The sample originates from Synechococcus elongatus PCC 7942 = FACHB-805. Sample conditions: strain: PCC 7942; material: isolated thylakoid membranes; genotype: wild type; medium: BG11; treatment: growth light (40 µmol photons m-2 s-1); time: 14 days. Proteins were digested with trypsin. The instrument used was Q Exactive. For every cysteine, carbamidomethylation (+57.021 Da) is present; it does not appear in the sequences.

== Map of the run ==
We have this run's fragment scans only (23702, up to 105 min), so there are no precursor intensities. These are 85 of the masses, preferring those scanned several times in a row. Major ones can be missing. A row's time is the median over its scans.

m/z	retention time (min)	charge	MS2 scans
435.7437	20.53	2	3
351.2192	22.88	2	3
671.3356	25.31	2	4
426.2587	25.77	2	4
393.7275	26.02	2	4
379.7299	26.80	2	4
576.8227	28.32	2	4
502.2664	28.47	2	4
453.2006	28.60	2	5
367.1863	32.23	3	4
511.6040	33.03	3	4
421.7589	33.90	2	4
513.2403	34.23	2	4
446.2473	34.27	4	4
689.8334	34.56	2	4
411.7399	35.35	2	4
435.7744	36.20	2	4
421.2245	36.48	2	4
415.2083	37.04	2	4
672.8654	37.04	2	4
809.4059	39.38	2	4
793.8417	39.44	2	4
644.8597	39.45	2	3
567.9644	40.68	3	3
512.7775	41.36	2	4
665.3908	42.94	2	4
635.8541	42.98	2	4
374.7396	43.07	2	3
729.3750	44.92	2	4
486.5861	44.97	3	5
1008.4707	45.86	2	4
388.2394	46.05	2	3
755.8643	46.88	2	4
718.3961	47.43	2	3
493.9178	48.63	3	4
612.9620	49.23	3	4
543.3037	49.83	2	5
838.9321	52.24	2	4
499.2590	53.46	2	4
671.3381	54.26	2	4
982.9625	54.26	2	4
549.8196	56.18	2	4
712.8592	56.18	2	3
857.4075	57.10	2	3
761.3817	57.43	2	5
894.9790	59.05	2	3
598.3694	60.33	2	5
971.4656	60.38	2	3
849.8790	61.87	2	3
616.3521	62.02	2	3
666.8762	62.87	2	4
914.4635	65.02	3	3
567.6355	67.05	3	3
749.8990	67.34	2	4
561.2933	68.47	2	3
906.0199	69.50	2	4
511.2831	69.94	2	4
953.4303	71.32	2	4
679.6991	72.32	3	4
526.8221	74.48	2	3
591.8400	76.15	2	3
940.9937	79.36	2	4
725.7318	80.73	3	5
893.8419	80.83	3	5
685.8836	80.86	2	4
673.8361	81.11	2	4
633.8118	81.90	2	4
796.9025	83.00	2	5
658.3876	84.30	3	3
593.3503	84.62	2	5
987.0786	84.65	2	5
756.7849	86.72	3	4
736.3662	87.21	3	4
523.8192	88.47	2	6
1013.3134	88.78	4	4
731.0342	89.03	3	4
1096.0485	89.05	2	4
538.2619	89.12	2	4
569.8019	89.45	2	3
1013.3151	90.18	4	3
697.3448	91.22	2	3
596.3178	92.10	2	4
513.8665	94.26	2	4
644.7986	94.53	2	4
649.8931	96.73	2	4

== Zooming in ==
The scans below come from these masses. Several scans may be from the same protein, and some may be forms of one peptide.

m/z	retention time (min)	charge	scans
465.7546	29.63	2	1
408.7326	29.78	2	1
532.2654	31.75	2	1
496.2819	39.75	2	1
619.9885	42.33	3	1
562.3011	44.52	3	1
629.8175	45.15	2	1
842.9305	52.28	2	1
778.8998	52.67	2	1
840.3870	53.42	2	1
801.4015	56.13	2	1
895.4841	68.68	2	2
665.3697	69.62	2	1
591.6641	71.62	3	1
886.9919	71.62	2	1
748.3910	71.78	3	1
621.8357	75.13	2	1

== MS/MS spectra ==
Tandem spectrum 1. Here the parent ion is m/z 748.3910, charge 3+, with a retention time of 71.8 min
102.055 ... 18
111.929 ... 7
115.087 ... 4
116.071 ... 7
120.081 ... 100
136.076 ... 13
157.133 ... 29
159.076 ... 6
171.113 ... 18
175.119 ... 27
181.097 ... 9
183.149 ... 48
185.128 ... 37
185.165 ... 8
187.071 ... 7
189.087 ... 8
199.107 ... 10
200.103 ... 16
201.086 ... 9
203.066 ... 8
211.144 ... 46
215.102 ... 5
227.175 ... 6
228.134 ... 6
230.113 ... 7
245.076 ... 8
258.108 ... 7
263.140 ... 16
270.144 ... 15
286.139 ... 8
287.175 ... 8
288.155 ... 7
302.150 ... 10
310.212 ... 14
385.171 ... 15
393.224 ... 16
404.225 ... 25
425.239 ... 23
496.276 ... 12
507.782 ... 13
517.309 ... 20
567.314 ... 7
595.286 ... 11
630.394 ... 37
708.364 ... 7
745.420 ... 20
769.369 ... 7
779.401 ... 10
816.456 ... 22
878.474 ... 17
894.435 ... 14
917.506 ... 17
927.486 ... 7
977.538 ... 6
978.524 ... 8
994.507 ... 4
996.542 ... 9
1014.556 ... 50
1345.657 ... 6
Matched peaks:
102.055: imm(E)
120.081: imm(F)
157.133: a2+
159.076: internal-AS
171.113: internal-PT-CO
175.119: y1+
181.097: internal-PT-H2O
183.149: internal-PI-CO
185.128: b2+
187.071: internal-DA
199.107: internal-PT
203.066: internal-SD
211.144: internal-PI
215.102: internal-VD
227.175: internal-LL
230.113: internal-TQ
245.076: internal-DE
258.108: internal-DAA
270.144: internal-PTA
286.139: internal-VDA
310.212: internal-PIV
385.171: internal-PTAD
404.225: y3+
425.239: internal-PIVD
496.276: internal-PIVDA
507.782: y9++
517.309: y4+
567.314: internal-PIVDAA
630.394: y5+
745.420: y6+
816.456: y7+
917.506: y8+
996.542: y9-H2O+
1014.556: y9+
1345.657: y12+
Candidate sequences:
1. ALFPIVDAASDEPTADLLTQR (0.99)
From: DNA-binding ferritin-like protein (Oxidative damage protectant)-like (Synpcc7942_0109, Q31S28)

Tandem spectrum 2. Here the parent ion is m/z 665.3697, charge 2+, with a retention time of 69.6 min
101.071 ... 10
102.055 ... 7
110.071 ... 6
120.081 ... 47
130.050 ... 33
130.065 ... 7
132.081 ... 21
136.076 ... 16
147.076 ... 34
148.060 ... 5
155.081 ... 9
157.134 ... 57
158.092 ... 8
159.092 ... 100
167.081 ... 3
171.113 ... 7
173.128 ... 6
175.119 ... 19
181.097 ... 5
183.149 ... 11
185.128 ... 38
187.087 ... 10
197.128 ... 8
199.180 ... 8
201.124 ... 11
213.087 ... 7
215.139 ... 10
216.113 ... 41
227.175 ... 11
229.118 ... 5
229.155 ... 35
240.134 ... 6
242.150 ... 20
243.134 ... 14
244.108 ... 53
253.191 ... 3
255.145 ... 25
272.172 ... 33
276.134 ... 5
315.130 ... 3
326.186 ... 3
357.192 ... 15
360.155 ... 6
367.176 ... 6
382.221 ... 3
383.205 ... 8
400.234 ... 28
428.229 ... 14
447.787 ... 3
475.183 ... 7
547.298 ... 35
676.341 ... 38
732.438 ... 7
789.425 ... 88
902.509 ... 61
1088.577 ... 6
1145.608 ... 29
Matched peaks:
101.071: imm(Q)
102.055: imm(E)
120.081: imm(F)
157.134: a2+
158.092: y1-NH3+
159.092: imm(W)
171.113: internal-LG
175.119: y1+
185.128: b2+
199.180: internal-IL-CO
215.139: internal-LE-CO
216.113: internal-GW-CO
227.175: internal-IL
242.150: b3+
243.134: internal-LE
244.108: internal-GW
255.145: y2-NH3+
272.172: y2+
276.134: internal-FQ
357.192: internal-LGW
382.221: y3-H2O+
383.205: y3-NH3+
400.234: y3+
428.229: b4+
547.298: y4+
676.341: y5+
789.425: y6+
902.509: y7+
1145.608: y9+
Candidate sequences:
1. ALGWILEFQPR (0.99)
From: Cytochrome oxidase d subunit I (Synpcc7942_1767, Q31MC2)

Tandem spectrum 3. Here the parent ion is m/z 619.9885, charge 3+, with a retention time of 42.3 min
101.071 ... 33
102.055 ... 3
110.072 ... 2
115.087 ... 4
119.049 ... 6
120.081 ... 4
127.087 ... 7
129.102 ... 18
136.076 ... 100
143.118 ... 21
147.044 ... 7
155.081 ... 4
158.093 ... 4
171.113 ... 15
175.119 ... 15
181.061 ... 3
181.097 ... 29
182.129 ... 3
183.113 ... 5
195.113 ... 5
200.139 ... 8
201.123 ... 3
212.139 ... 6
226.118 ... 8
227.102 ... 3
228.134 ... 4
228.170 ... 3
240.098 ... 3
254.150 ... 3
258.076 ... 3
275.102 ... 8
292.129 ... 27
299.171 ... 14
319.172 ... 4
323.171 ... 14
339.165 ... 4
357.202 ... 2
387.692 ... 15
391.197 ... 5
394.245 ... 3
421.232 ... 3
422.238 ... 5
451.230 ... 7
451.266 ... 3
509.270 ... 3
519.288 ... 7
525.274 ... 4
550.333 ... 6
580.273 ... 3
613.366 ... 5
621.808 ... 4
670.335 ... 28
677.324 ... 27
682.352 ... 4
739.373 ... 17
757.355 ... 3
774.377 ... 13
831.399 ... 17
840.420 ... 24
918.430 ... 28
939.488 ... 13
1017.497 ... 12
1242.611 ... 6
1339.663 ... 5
Matched peaks:
101.071: imm(Q)
102.055: imm(E)
120.081: imm(F)
127.087: internal-GP-CO
136.076: imm(Y)
155.081: internal-GP
158.093: y1-NH3+
175.119: y1+
195.113: internal-PP
200.139: internal-QV-CO
226.118: y3++
227.102: internal-PE
228.134: internal-QV
228.170: internal-VK
275.102: b2-NH3+
292.129: b2+
323.171: internal-PPQ
339.165: y5++
357.202: b6++
387.692: y6++
391.197: b3+
421.232: b7++
422.238: internal-PPQV
451.230: y3+
451.266: internal-KPPQ
509.270: internal-PPQVS
519.288: b4+
580.273: y4+
621.808: y11++
670.335: y12++
677.324: y5+
757.355: y6-NH3+
774.377: y6+
831.399: y7+
918.430: y8+
1017.497: y9+
1242.611: y11+
1339.663: y12+
Candidate sequences:
1. YQVKPPQVSGPPEFER (0.99)
From: MAPEG family protein (Synpcc7942_0421, Q31R66)

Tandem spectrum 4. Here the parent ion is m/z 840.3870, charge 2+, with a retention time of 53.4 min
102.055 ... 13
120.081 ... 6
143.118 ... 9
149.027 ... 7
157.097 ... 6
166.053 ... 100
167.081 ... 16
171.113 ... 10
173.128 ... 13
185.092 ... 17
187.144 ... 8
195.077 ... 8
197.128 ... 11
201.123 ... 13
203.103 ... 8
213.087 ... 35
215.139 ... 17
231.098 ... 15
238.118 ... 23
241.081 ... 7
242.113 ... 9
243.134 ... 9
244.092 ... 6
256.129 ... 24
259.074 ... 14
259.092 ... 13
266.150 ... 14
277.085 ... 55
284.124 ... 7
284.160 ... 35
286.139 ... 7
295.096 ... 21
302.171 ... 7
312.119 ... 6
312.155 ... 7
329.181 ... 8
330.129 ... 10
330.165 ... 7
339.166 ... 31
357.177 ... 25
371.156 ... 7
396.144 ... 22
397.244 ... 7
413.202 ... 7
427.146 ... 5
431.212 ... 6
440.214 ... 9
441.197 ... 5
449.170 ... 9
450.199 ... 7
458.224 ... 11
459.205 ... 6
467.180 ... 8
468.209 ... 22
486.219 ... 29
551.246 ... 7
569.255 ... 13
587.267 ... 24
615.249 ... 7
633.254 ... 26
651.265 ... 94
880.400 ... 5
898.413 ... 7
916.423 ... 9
Matched peaks:
102.055: imm(E)
143.118: internal-GI-CO
157.097: internal-PS-CO
166.053: y1+
167.081: internal-PS-H2O
171.113: internal-GI
173.128: internal-SI-CO
185.092: internal-PS
187.144: a2+
197.128: b2-H2O+
201.123: internal-SI
215.139: b2+
231.098: y2-CH4SO+
238.118: internal-PSA-H2O
241.081: internal-EE-H2O
243.134: internal-IE
244.092: internal-ADG
256.129: internal-PSA
259.092: internal-EE
277.085: y2-H2O+
284.160: b3-H2O+
286.139: internal-DGI
295.096: y2+
302.171: b3+
312.119: internal-EEA-H2O
312.155: internal-SIE-H2O
330.129: internal-EEA
330.165: internal-SIE
357.177: internal-ADGI
396.144: y3+
397.244: b4-H2O+
431.212: internal-TSIE
449.170: y4-H2O+
459.205: internal-SIEE
467.180: y4+
486.219: internal-PSATE
587.267: y6-CH4SO+
633.254: y6-H2O+
651.265: y6+
898.413: b9-H2O+
916.423: b9+
Candidate sequences:
1. LTSIEEADGIPSATEM(ox) (0.98)
From: DNA-binding ferritin-like protein (Oxidative damage protectant)-like (Synpcc7942_0109, Q31S28)

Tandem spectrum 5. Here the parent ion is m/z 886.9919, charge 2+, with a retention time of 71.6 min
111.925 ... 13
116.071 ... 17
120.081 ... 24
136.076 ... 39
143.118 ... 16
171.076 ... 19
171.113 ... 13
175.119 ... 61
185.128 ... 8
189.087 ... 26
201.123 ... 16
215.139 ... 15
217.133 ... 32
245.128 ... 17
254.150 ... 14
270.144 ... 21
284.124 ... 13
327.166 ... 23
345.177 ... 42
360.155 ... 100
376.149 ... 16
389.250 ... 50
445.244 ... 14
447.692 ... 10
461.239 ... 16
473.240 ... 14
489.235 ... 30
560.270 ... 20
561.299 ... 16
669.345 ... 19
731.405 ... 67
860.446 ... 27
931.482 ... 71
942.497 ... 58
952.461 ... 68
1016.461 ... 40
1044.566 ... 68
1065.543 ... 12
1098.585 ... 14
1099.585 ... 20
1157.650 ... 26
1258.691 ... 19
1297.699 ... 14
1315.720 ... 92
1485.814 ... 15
Matched peaks:
143.118: internal-GI-CO
171.076: b2-H2O+
171.113: internal-GI
175.119: y1+
185.128: internal-LA
189.087: b2+
201.123: internal-TV
215.139: internal-TL
270.144: b3-H2O+
327.166: b4-H2O+
345.177: b4+
389.250: y3+
561.299: y5+
731.405: y7+
860.446: y8+
931.482: y9+
1044.566: y10+
1157.650: y11+
1258.691: y12+
1297.699: y13-H2O+
1315.720: y13+
1485.814: y15+
Candidate sequences:
1. STVGIGTLLAEGIGDTIR (0.99)
From: 4-hydroxy-3-methylbut-2-en-1-yl diphosphate synthase (ferredoxin) (ispG, Q31QC4)

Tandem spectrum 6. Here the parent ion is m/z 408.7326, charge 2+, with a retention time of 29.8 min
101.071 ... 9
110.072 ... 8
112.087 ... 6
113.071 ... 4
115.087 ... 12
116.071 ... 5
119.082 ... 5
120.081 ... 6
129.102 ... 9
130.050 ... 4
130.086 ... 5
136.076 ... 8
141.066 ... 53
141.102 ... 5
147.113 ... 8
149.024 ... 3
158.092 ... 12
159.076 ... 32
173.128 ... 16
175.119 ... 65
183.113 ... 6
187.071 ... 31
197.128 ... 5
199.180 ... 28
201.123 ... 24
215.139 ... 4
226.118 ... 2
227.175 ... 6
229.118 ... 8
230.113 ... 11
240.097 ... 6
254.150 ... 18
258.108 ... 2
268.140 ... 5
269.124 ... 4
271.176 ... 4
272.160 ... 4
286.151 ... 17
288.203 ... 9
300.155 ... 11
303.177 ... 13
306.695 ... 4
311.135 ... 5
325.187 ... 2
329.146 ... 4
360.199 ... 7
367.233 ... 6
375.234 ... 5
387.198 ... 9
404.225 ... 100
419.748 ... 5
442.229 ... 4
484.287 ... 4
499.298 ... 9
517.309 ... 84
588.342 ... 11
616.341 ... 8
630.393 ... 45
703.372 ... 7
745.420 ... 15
Relative to scan 1, this peptide measures about 1426.70 Da lighter. Shared peaks include scan 1's y1+, y3+, y4+, y5+ and y6+.
Matched peaks:
101.071: imm(Q)
112.087: imm(R-NH3)
158.092: y1-NH3+
159.076: a2+
175.119: y1+
187.071: b2+
197.128: internal-LT-H2O
199.180: internal-LL-CO
201.123: internal-DL-CO
215.139: internal-LT
227.175: internal-LL
229.118: internal-DL
230.113: internal-TQ
272.160: a3+
286.151: y2-NH3+
300.155: b3+
303.177: y2+
306.695: y5-H2O++
387.198: y3-NH3+
404.225: y3+
499.298: y4-H2O+
517.309: y4+
630.393: y5+
745.420: y6+
Candidate sequences:
1. ADLLTQR (0.99)
From: DNA-binding ferritin-like protein (Oxidative damage protectant)-like (Synpcc7942_0109, Q31S28)

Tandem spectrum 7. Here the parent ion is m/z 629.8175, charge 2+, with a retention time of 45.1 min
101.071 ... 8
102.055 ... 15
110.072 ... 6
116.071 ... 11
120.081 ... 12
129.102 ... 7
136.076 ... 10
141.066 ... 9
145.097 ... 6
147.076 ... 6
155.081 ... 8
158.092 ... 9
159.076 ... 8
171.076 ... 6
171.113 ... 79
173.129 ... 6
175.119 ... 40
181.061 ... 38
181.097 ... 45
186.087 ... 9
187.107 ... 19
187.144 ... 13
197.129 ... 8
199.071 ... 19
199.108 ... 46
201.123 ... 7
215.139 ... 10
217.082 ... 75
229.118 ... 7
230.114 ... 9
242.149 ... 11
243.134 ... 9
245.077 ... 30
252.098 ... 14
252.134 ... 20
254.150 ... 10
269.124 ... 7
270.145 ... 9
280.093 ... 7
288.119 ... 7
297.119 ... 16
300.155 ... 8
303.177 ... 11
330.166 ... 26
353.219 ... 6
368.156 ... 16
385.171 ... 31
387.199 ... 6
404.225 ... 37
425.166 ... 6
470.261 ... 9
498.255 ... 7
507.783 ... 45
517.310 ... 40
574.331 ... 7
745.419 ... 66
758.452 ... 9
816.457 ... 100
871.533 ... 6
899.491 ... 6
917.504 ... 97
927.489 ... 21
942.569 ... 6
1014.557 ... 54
Against scan 6, the neutral mass is about 442.17 Da heavier. Shared peaks include that scan's y1+, y2+, y3+, y4+ and y6+.
Matched peaks:
101.071: imm(Q)
102.055: imm(E)
158.092: y1-NH3+
171.113: internal-PT-CO
175.119: y1+
181.097: internal-PT-H2O
187.144: internal-LT-CO
197.129: internal-LT-H2O
199.108: internal-PT
201.123: internal-DL-CO
215.139: internal-LT
217.082: a2+
229.118: internal-DL
230.114: internal-TQ
245.077: b2+
252.134: internal-PTA-H2O
270.145: internal-PTA
288.119: internal-TAD
300.155: internal-ADL
303.177: y2+
385.171: internal-PTAD
387.199: y3-NH3+
404.225: y3+
425.166: b4-H2O+
498.255: internal-PTADL
507.783: y9++
517.310: y4+
745.419: y6+
816.457: y7+
899.491: y8-H2O+
917.504: y8+
1014.557: y9+
Candidate sequences:
1. DEPTADLLTQR (0.99)
From: DNA-binding ferritin-like protein (Oxidative damage protectant)-like (Synpcc7942_0109, Q31S28)

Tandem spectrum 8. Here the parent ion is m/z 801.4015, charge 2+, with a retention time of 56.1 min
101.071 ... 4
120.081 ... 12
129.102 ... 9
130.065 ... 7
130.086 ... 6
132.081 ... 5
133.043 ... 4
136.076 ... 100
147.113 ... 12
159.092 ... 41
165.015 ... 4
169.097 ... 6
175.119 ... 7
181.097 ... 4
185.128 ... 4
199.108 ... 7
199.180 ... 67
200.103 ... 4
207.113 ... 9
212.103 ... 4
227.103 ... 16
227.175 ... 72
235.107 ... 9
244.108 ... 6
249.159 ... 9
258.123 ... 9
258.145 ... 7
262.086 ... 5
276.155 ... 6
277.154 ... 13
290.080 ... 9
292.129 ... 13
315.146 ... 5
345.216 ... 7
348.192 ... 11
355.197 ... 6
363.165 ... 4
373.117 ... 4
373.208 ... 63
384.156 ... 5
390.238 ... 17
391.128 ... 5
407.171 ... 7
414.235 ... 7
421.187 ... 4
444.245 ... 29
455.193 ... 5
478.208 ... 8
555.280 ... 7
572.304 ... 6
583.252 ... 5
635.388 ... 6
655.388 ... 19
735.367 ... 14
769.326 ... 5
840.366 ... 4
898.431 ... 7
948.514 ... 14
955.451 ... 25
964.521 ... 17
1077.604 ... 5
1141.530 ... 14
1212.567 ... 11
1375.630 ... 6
Matched peaks:
101.071: imm(Q)
129.102: y1-H2O+
130.086: y1-NH3+
136.076: imm(Y)
147.113: y1+
159.092: imm(W)
169.097: internal-AP
199.108: internal-PE-CO
199.180: a2+
200.103: internal-QA
207.113: internal-YA-CO
227.103: internal-PE
227.175: b2+
235.107: internal-YA
244.108: internal-WG
249.159: internal-LY-CO
258.123: internal-AW
258.145: y2-H2O+
276.155: y2+
277.154: internal-LY
292.129: internal-YQ
315.146: internal-AWG
348.192: internal-LYA
355.197: y3-H2O+
363.165: internal-YQA
373.208: y3+
384.156: internal-GYY
390.238: b3+
407.171: internal-WGY
421.187: internal-YAW
444.245: y4+
455.193: internal-YYQ
478.208: internal-YAWG
555.280: y5-NH3+
572.304: y5+
735.367: y6+
898.431: y7+
955.451: y8+
1141.530: y9+
1212.567: y10+
1375.630: y11+
Candidate sequences:
1. ILYAWGYYQAPEK (0.99)
From: MAPEG family protein (Synpcc7942_0421, Q31R66)

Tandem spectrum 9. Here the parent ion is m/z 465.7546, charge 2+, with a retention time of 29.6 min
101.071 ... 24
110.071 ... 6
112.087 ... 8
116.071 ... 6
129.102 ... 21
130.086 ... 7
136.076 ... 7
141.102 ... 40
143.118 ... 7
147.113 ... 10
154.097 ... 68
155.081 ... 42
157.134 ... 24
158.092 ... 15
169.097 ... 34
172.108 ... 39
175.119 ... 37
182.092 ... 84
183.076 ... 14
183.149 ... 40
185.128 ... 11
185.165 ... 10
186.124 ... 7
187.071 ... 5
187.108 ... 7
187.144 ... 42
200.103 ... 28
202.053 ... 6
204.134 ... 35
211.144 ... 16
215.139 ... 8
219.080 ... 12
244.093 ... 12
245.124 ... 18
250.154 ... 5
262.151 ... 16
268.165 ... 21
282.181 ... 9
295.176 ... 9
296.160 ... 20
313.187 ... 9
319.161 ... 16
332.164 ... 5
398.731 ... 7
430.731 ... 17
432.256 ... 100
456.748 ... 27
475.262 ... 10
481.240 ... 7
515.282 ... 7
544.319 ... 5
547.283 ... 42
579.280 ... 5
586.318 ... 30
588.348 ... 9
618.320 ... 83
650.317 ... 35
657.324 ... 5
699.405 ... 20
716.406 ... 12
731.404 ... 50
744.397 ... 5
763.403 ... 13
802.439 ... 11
Matched peaks:
101.071: a1+
112.087: imm(R-NH3)
157.134: internal-AI-CO
158.092: y1-NH3+
172.108: a2+
175.119: y1+
182.092: b2-H2O+
183.076: b2-NH3+
185.128: internal-AI
187.071: internal-AD
200.103: b2+
244.093: internal-ADG
245.124: y2-NH3+
262.151: y2+
295.176: b3-H2O+
296.160: b3-NH3+
313.187: b3+
432.256: y4+
456.748: precursor-H2O++
481.240: b5-H2O+
547.283: y5+
618.320: y6+
731.404: y7+
802.439: y8+
Candidate sequences:
1. QAIADGLSR (0.99)
From: DNA-binding ferritin-like protein (Oxidative damage protectant)-like (Synpcc7942_0109, Q31S28)

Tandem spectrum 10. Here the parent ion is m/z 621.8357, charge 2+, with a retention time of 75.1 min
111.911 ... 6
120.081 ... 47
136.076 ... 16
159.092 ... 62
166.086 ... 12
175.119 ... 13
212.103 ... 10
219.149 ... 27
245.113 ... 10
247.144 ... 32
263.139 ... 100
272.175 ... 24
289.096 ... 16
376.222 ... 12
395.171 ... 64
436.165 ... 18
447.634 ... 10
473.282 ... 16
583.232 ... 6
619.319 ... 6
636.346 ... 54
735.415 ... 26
Matched peaks:
136.076: imm(Y)
159.092: imm(W)
175.119: y1+
263.139: internal-VY
376.222: internal-LVY
395.171: b3+
473.282: y4+
619.319: y5-NH3+
636.346: y5+
735.415: y6+
Candidate sequences:
1. (pyro)-QPWLVYGQLR (0.95)
From: Cytochrome oxidase d subunit I (Synpcc7942_1767, Q31MC2)

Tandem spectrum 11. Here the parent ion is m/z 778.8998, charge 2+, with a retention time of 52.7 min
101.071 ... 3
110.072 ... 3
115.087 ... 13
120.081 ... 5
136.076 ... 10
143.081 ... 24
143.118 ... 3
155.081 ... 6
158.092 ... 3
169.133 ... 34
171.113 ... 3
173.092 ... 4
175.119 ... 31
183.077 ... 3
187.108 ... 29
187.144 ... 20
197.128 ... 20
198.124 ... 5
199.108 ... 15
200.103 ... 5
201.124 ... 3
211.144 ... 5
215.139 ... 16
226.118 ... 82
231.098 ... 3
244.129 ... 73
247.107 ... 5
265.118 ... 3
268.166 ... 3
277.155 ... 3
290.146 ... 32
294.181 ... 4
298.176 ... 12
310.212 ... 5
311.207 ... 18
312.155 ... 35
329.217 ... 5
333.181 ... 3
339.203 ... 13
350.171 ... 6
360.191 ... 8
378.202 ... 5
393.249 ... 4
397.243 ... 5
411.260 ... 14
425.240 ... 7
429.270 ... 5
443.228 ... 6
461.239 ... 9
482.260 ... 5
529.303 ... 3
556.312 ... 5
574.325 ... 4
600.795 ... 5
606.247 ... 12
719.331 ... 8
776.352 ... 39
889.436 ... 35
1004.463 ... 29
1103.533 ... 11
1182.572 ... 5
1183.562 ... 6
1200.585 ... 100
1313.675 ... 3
Matched peaks:
115.087: a2+
143.081: b2+
143.118: internal-IG-CO
155.081: internal-AT-H2O
158.092: y1-NH3+
169.133: internal-PV-CO
171.113: internal-IG
173.092: internal-AT
175.119: y1+
187.144: internal-TL-CO
197.128: internal-PV
201.124: internal-IS
211.144: internal-LP
215.139: internal-TL
226.118: b3-H2O+
244.129: b3+
290.146: y2+
310.212: internal-LPV
312.155: internal-PVD
339.203: b4-H2O+
411.260: internal-TLPV
425.240: internal-LPVD
482.260: internal-PVDIG
600.795: y11++
606.247: y5+
719.331: y6+
776.352: y7+
889.436: y8+
1004.463: y9+
1103.533: y10+
1182.572: y11-H2O+
1183.562: y11-NH3+
1200.585: y11+
1313.675: y12+
Candidate sequences:
1. AATLPVDIGISNDDR (0.99)
From: DNA-binding ferritin-like protein (Oxidative damage protectant)-like (Synpcc7942_0109, Q31S28)

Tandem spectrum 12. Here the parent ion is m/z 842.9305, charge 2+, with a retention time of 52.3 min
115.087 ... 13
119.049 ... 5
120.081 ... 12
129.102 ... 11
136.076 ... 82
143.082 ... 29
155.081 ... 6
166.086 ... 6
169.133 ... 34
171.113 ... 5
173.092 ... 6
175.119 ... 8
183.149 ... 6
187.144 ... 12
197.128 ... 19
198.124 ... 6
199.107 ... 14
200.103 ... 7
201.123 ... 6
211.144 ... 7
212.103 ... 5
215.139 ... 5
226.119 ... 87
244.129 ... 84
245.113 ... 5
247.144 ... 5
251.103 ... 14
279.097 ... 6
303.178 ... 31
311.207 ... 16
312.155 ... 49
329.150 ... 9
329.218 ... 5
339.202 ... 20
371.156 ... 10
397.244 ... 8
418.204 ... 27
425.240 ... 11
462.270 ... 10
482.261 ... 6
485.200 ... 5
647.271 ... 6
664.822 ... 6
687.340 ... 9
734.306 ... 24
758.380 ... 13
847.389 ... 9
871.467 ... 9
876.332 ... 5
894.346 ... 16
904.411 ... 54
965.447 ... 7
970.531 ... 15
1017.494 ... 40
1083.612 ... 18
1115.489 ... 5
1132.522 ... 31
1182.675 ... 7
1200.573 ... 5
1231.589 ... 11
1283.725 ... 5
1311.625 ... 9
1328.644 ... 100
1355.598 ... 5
Compared with scan 11, this peptide measures about 128.06 Da heavier. Shared peaks include scan 11's b2+ and b3+. Shifted by that mass: scan 11's y1+ to 303.178 (y2+ here), y2+ to 418.204 (y3+ here), y5+ to 734.306 (y6+ here), y6+ to 847.389 (y7+ here), y7+ to 904.411 (y8+ here).
Matched peaks:
115.087: a2+
143.082: b2+
155.081: internal-AT-H2O
169.133: internal-PV-CO
171.113: internal-IG
173.092: internal-AT
183.149: internal-LP-CO
187.144: internal-TL-CO
197.128: internal-PV
201.123: internal-IS
211.144: internal-LP
215.139: internal-TL
226.119: b3-H2O+
244.129: b3+
303.178: y2+
312.155: internal-PVD
339.202: b4-H2O+
418.204: y3+
425.240: internal-LPVD
482.261: internal-PVDIG
647.271: y5+
664.822: y12++
734.306: y6+
847.389: y7+
904.411: y8+
1017.494: y9+
1115.489: y10-NH3+
1132.522: y10+
1231.589: y11+
1311.625: y12-NH3+
1328.644: y12+
Candidate sequences:
1. AATLPVDIGISNDDRQ (0.99)
From: DNA-binding ferritin-like protein (Oxidative damage protectant)-like (Synpcc7942_0109, Q31S28)

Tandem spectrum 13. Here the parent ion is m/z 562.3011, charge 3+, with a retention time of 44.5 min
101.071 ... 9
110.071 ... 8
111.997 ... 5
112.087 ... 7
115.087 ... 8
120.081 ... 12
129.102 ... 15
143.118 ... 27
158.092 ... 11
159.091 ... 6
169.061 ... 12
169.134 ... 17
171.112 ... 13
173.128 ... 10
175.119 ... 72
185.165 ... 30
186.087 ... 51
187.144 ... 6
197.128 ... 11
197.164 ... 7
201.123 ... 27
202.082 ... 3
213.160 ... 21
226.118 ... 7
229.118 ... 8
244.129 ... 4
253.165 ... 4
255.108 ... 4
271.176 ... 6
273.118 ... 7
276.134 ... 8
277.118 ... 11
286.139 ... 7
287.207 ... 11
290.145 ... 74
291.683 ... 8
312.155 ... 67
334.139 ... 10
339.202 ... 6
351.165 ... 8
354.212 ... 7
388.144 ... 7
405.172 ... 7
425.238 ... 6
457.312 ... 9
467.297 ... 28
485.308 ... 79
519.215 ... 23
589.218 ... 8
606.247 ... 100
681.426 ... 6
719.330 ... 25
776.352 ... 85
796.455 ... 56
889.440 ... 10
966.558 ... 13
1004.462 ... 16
Relative to scan 11, this peptide measures about 128.10 Da heavier. The peaks in common include that scan's y1+, y2+, y5+, y6+, y7+, y8+ and y9+. Shifted by that mass: that scan's b2+ to 271.176 (b3+ here).
Matched peaks:
112.087: imm(R-NH3)
143.118: internal-IG-CO
158.092: y1-NH3+
169.134: internal-PV-CO
171.112: internal-IG
173.128: internal-IS-CO
175.119: y1+
197.128: internal-PV
201.123: internal-IS
202.082: internal-SN
226.118: internal-AAT-H2O
229.118: internal-DI
244.129: internal-AAT
253.165: b3-H2O+
271.176: b3+
273.118: y2-NH3+
286.139: internal-DIG
290.145: y2+
291.683: b6++
312.155: internal-PVD
351.165: y6-H2O++
354.212: b4-H2O+
388.144: y3-NH3+
405.172: y3+
425.238: internal-LPVD
457.312: a5+
467.297: b5-H2O+
485.308: b5+
519.215: y4+
589.218: y5-NH3+
606.247: y5+
681.426: b7+
719.330: y6+
776.352: y7+
796.455: b8+
889.440: y8+
966.558: b10+
1004.462: y9+
Candidate sequences:
1. KAATLPVDIGISNDDR (0.99)
From: DNA-binding ferritin-like protein (Oxidative damage protectant)-like (Synpcc7942_0109, Q31S28)

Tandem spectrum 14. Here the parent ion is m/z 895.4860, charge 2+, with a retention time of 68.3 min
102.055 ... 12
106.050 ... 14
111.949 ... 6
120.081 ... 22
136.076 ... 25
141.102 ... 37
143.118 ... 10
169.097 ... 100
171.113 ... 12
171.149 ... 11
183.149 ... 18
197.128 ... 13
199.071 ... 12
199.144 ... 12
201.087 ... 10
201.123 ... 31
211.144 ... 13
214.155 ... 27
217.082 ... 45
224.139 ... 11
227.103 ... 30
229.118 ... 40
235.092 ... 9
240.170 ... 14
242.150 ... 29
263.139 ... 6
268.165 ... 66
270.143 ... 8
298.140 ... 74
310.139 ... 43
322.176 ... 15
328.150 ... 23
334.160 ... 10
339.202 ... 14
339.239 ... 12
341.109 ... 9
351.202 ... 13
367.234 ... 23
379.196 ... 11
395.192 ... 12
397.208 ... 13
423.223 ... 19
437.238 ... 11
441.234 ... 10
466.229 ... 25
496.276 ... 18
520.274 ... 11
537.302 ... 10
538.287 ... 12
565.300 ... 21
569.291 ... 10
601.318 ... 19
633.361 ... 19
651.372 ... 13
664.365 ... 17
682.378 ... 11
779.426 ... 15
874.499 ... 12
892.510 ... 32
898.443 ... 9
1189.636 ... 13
Matched peaks:
102.055: imm(E)
106.050: y1+
214.155: a2+
217.082: y2-H2O+
224.139: b2-H2O+
235.092: y2+
242.150: b2+
268.165: internal-PAV
298.140: internal-PAE
310.139: internal-PET-H2O
322.176: b3-NH3+
328.150: internal-PET
334.160: y3+
339.202: b3+
367.234: internal-PAVV
395.192: internal-PAEP
397.208: internal-EPAV
437.238: internal-PLPE
441.234: internal-LPET
466.229: internal-PAEPA
496.276: internal-PAVVE
538.287: internal-PLPET
565.300: internal-PAEPAV
601.318: y6+
651.372: internal-PLPETI
779.426: b7+
874.499: b8-H2O+
892.510: b8+
898.443: y9+
1189.636: b11+
Candidate sequences:
1. QLPLPETIPAEPAVVES (0.85)
2. other (0.15)
From: Cytochrome oxidase d subunit I (Synpcc7942_1767, Q31MC2)

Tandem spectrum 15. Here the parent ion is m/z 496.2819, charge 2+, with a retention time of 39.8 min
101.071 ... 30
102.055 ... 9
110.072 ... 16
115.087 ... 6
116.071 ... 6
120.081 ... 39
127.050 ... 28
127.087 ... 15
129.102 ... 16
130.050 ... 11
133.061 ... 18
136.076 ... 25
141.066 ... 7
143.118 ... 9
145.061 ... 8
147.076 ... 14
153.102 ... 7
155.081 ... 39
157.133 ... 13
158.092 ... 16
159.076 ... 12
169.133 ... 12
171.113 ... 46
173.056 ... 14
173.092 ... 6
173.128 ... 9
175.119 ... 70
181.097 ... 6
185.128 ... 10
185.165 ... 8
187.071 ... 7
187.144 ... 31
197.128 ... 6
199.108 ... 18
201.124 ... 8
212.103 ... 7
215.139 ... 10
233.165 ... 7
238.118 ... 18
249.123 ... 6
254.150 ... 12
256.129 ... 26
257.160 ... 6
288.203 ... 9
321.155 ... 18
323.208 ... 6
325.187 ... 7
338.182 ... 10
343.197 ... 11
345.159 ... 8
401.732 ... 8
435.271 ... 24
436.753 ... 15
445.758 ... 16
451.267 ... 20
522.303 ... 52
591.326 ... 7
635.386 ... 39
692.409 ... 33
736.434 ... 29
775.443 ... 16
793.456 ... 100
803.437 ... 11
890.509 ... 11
Matched peaks:
127.087: internal-PG-CO
136.076: imm(Y)
141.066: internal-GT-H2O
155.081: internal-PG
157.133: internal-IA-CO
158.092: y1-NH3+
159.076: internal-GT
171.113: a2+
175.119: y1+
181.097: b2-H2O+
185.128: internal-IA
187.144: internal-TI-CO
197.128: internal-TI-H2O
199.108: b2+
215.139: internal-TI
238.118: b3-H2O+
256.129: b3+
321.155: y2-NH3+
338.182: y2+
343.197: internal-GTIA
436.753: y8-H2O++
445.758: y8++
451.267: y3+
522.303: y4+
635.386: y5+
736.434: y6+
775.443: y7-H2O+
793.456: y7+
890.509: y8+
Candidate sequences:
1. TPGTIALYR (0.99)
From: 4-hydroxy-3-methylbut-2-en-1-yl diphosphate synthase (ferredoxin) (ispG, Q31QC4)

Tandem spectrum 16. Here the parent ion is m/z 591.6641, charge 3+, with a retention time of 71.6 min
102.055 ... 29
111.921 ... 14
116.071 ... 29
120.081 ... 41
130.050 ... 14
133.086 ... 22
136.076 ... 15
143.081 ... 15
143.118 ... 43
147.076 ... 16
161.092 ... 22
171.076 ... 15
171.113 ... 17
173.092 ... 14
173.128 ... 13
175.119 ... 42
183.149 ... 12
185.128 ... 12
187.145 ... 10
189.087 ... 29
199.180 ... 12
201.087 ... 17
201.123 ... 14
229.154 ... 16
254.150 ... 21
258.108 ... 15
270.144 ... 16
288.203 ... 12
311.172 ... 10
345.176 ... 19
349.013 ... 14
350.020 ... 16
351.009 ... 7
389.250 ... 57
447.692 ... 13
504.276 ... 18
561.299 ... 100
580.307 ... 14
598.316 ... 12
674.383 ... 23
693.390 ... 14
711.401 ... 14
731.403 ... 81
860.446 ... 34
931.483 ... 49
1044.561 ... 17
Same neutral mass as scan 5, in a different charge state and at about the same time. Shared peaks include scan 5's b4+, y1+, y3+, y5+, y7+, y8+, y9+ and y10+.
Matched peaks:
102.055: imm(E)
143.118: internal-GI-CO
161.092: a2+
171.076: b2-H2O+
171.113: internal-GI
173.092: internal-AE-CO
173.128: internal-TV-CO
175.119: y1+
185.128: internal-LA
189.087: b2+
201.087: internal-AE
201.123: internal-TV
258.108: internal-AEG
270.144: b3-H2O+
288.203: y2+
345.176: b4+
389.250: y3+
504.276: y4+
561.299: y5+
598.316: b7-H2O+
674.383: y6+
711.401: b8-H2O+
731.403: y7+
860.446: y8+
931.483: y9+
1044.561: y10+
Candidate sequences:
1. STVGIGTLLAEGIGDTIR (0.99)
From: 4-hydroxy-3-methylbut-2-en-1-yl diphosphate synthase (ferredoxin) (ispG, Q31QC4)

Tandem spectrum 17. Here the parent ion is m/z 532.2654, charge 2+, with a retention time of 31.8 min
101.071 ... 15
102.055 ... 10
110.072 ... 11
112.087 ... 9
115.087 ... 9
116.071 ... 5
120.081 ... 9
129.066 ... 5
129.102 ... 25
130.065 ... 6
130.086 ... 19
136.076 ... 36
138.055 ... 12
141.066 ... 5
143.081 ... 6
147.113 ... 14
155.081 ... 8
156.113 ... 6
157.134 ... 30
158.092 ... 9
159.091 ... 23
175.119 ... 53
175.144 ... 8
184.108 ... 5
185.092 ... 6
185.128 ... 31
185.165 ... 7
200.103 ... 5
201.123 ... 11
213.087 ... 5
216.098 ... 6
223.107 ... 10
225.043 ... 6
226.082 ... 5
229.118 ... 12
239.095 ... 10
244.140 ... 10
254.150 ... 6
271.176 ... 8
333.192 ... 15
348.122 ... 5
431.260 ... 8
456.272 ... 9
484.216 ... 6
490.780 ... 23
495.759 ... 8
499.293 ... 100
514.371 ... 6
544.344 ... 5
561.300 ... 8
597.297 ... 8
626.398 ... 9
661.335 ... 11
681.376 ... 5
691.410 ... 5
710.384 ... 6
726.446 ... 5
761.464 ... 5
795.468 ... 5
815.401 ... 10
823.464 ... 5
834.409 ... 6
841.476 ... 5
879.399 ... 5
Matched peaks:
101.071: imm(Q)
102.055: imm(E)
129.102: y1-H2O+
130.086: y1-NH3+
147.113: y1+
157.134: a2+
159.091: imm(W)
185.128: b2+
333.192: y2+
661.335: y5+
815.401: y7-CH4SO+
879.399: y7+
Candidate sequences:
1. LAAM(ox)EAQWK (0.70)
2. other (0.30)
From: Cytochrome oxidase d subunit I (Synpcc7942_1767, Q31MC2), if the peptide is right

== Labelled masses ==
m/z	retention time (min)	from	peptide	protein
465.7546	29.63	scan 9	QAIADGLSR	DNA-binding ferritin-like protein (Oxidative damage protectant)-like (Q31S28)
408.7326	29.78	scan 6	ADLLTQR	DNA-binding ferritin-like protein (Oxidative damage protectant)-like (Q31S28)
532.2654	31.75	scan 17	LAAM(ox)EAQWK (uncertain)	Cytochrome oxidase d subunit I (Q31MC2), if the peptide is right
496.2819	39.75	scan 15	TPGTIALYR	ispG
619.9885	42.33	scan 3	YQVKPPQVSGPPEFER	MAPEG family protein (Q31R66)
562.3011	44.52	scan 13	KAATLPVDIGISNDDR	DNA-binding ferritin-like protein (Oxidative damage protectant)-like (Q31S28)
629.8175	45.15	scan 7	DEPTADLLTQR	DNA-binding ferritin-like protein (Oxidative damage protectant)-like (Q31S28)
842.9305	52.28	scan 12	AATLPVDIGISNDDRQ	DNA-binding ferritin-like protein (Oxidative damage protectant)-like (Q31S28)
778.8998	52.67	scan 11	AATLPVDIGISNDDR	DNA-binding ferritin-like protein (Oxidative damage protectant)-like (Q31S28)
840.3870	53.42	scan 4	LTSIEEADGIPSATEM(ox)	DNA-binding ferritin-like protein (Oxidative damage protectant)-like (Q31S28)
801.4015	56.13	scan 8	ILYAWGYYQAPEK	MAPEG family protein (Q31R66)
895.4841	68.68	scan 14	QLPLPETIPAEPAVVES	Cytochrome oxidase d subunit I (Q31MC2)
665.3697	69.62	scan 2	ALGWILEFQPR	Cytochrome oxidase d subunit I (Q31MC2)
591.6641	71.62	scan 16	STVGIGTLLAEGIGDTIR	ispG
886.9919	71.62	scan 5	STVGIGTLLAEGIGDTIR	ispG
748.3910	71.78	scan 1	ALFPIVDAASDEPTADLLTQR	DNA-binding ferritin-like protein (Oxidative damage protectant)-like (Q31S28)
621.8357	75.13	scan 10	(pyro)-QPWLVYGQLR	Cytochrome oxidase d subunit I (Q31MC2)

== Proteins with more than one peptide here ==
- Scans 1, 4, 6, 7, 9, 11, 12 and 13: 8 peptides of DNA-binding ferritin-like protein (Oxidative damage protectant)-like (Synpcc7942_0109, Q31S28). These scans cover residues 9-33, 99-114 and 131-151 of its 168 residues.
- Scans 2, 10 and 14: 3 peptides of Cytochrome oxidase d subunit I (Synpcc7942_1767, Q31MC2). These scans cover residues 303-313, 399-408 and 454-470 of its 470 residues. Scan 17 may belong here too.
- Scans 3 and 8: 2 peptides of MAPEG family protein (Synpcc7942_0421, Q31R66). These scans cover residues 30-45 and 88-100 of its 132 residues.
- Scans 5, 15 and 16: 2 peptides of 4-hydroxy-3-methylbut-2-en-1-yl diphosphate synthase (ferredoxin) (ispG, Q31QC4). These scans cover residues 262-279 and 365-373 of its 407 residues.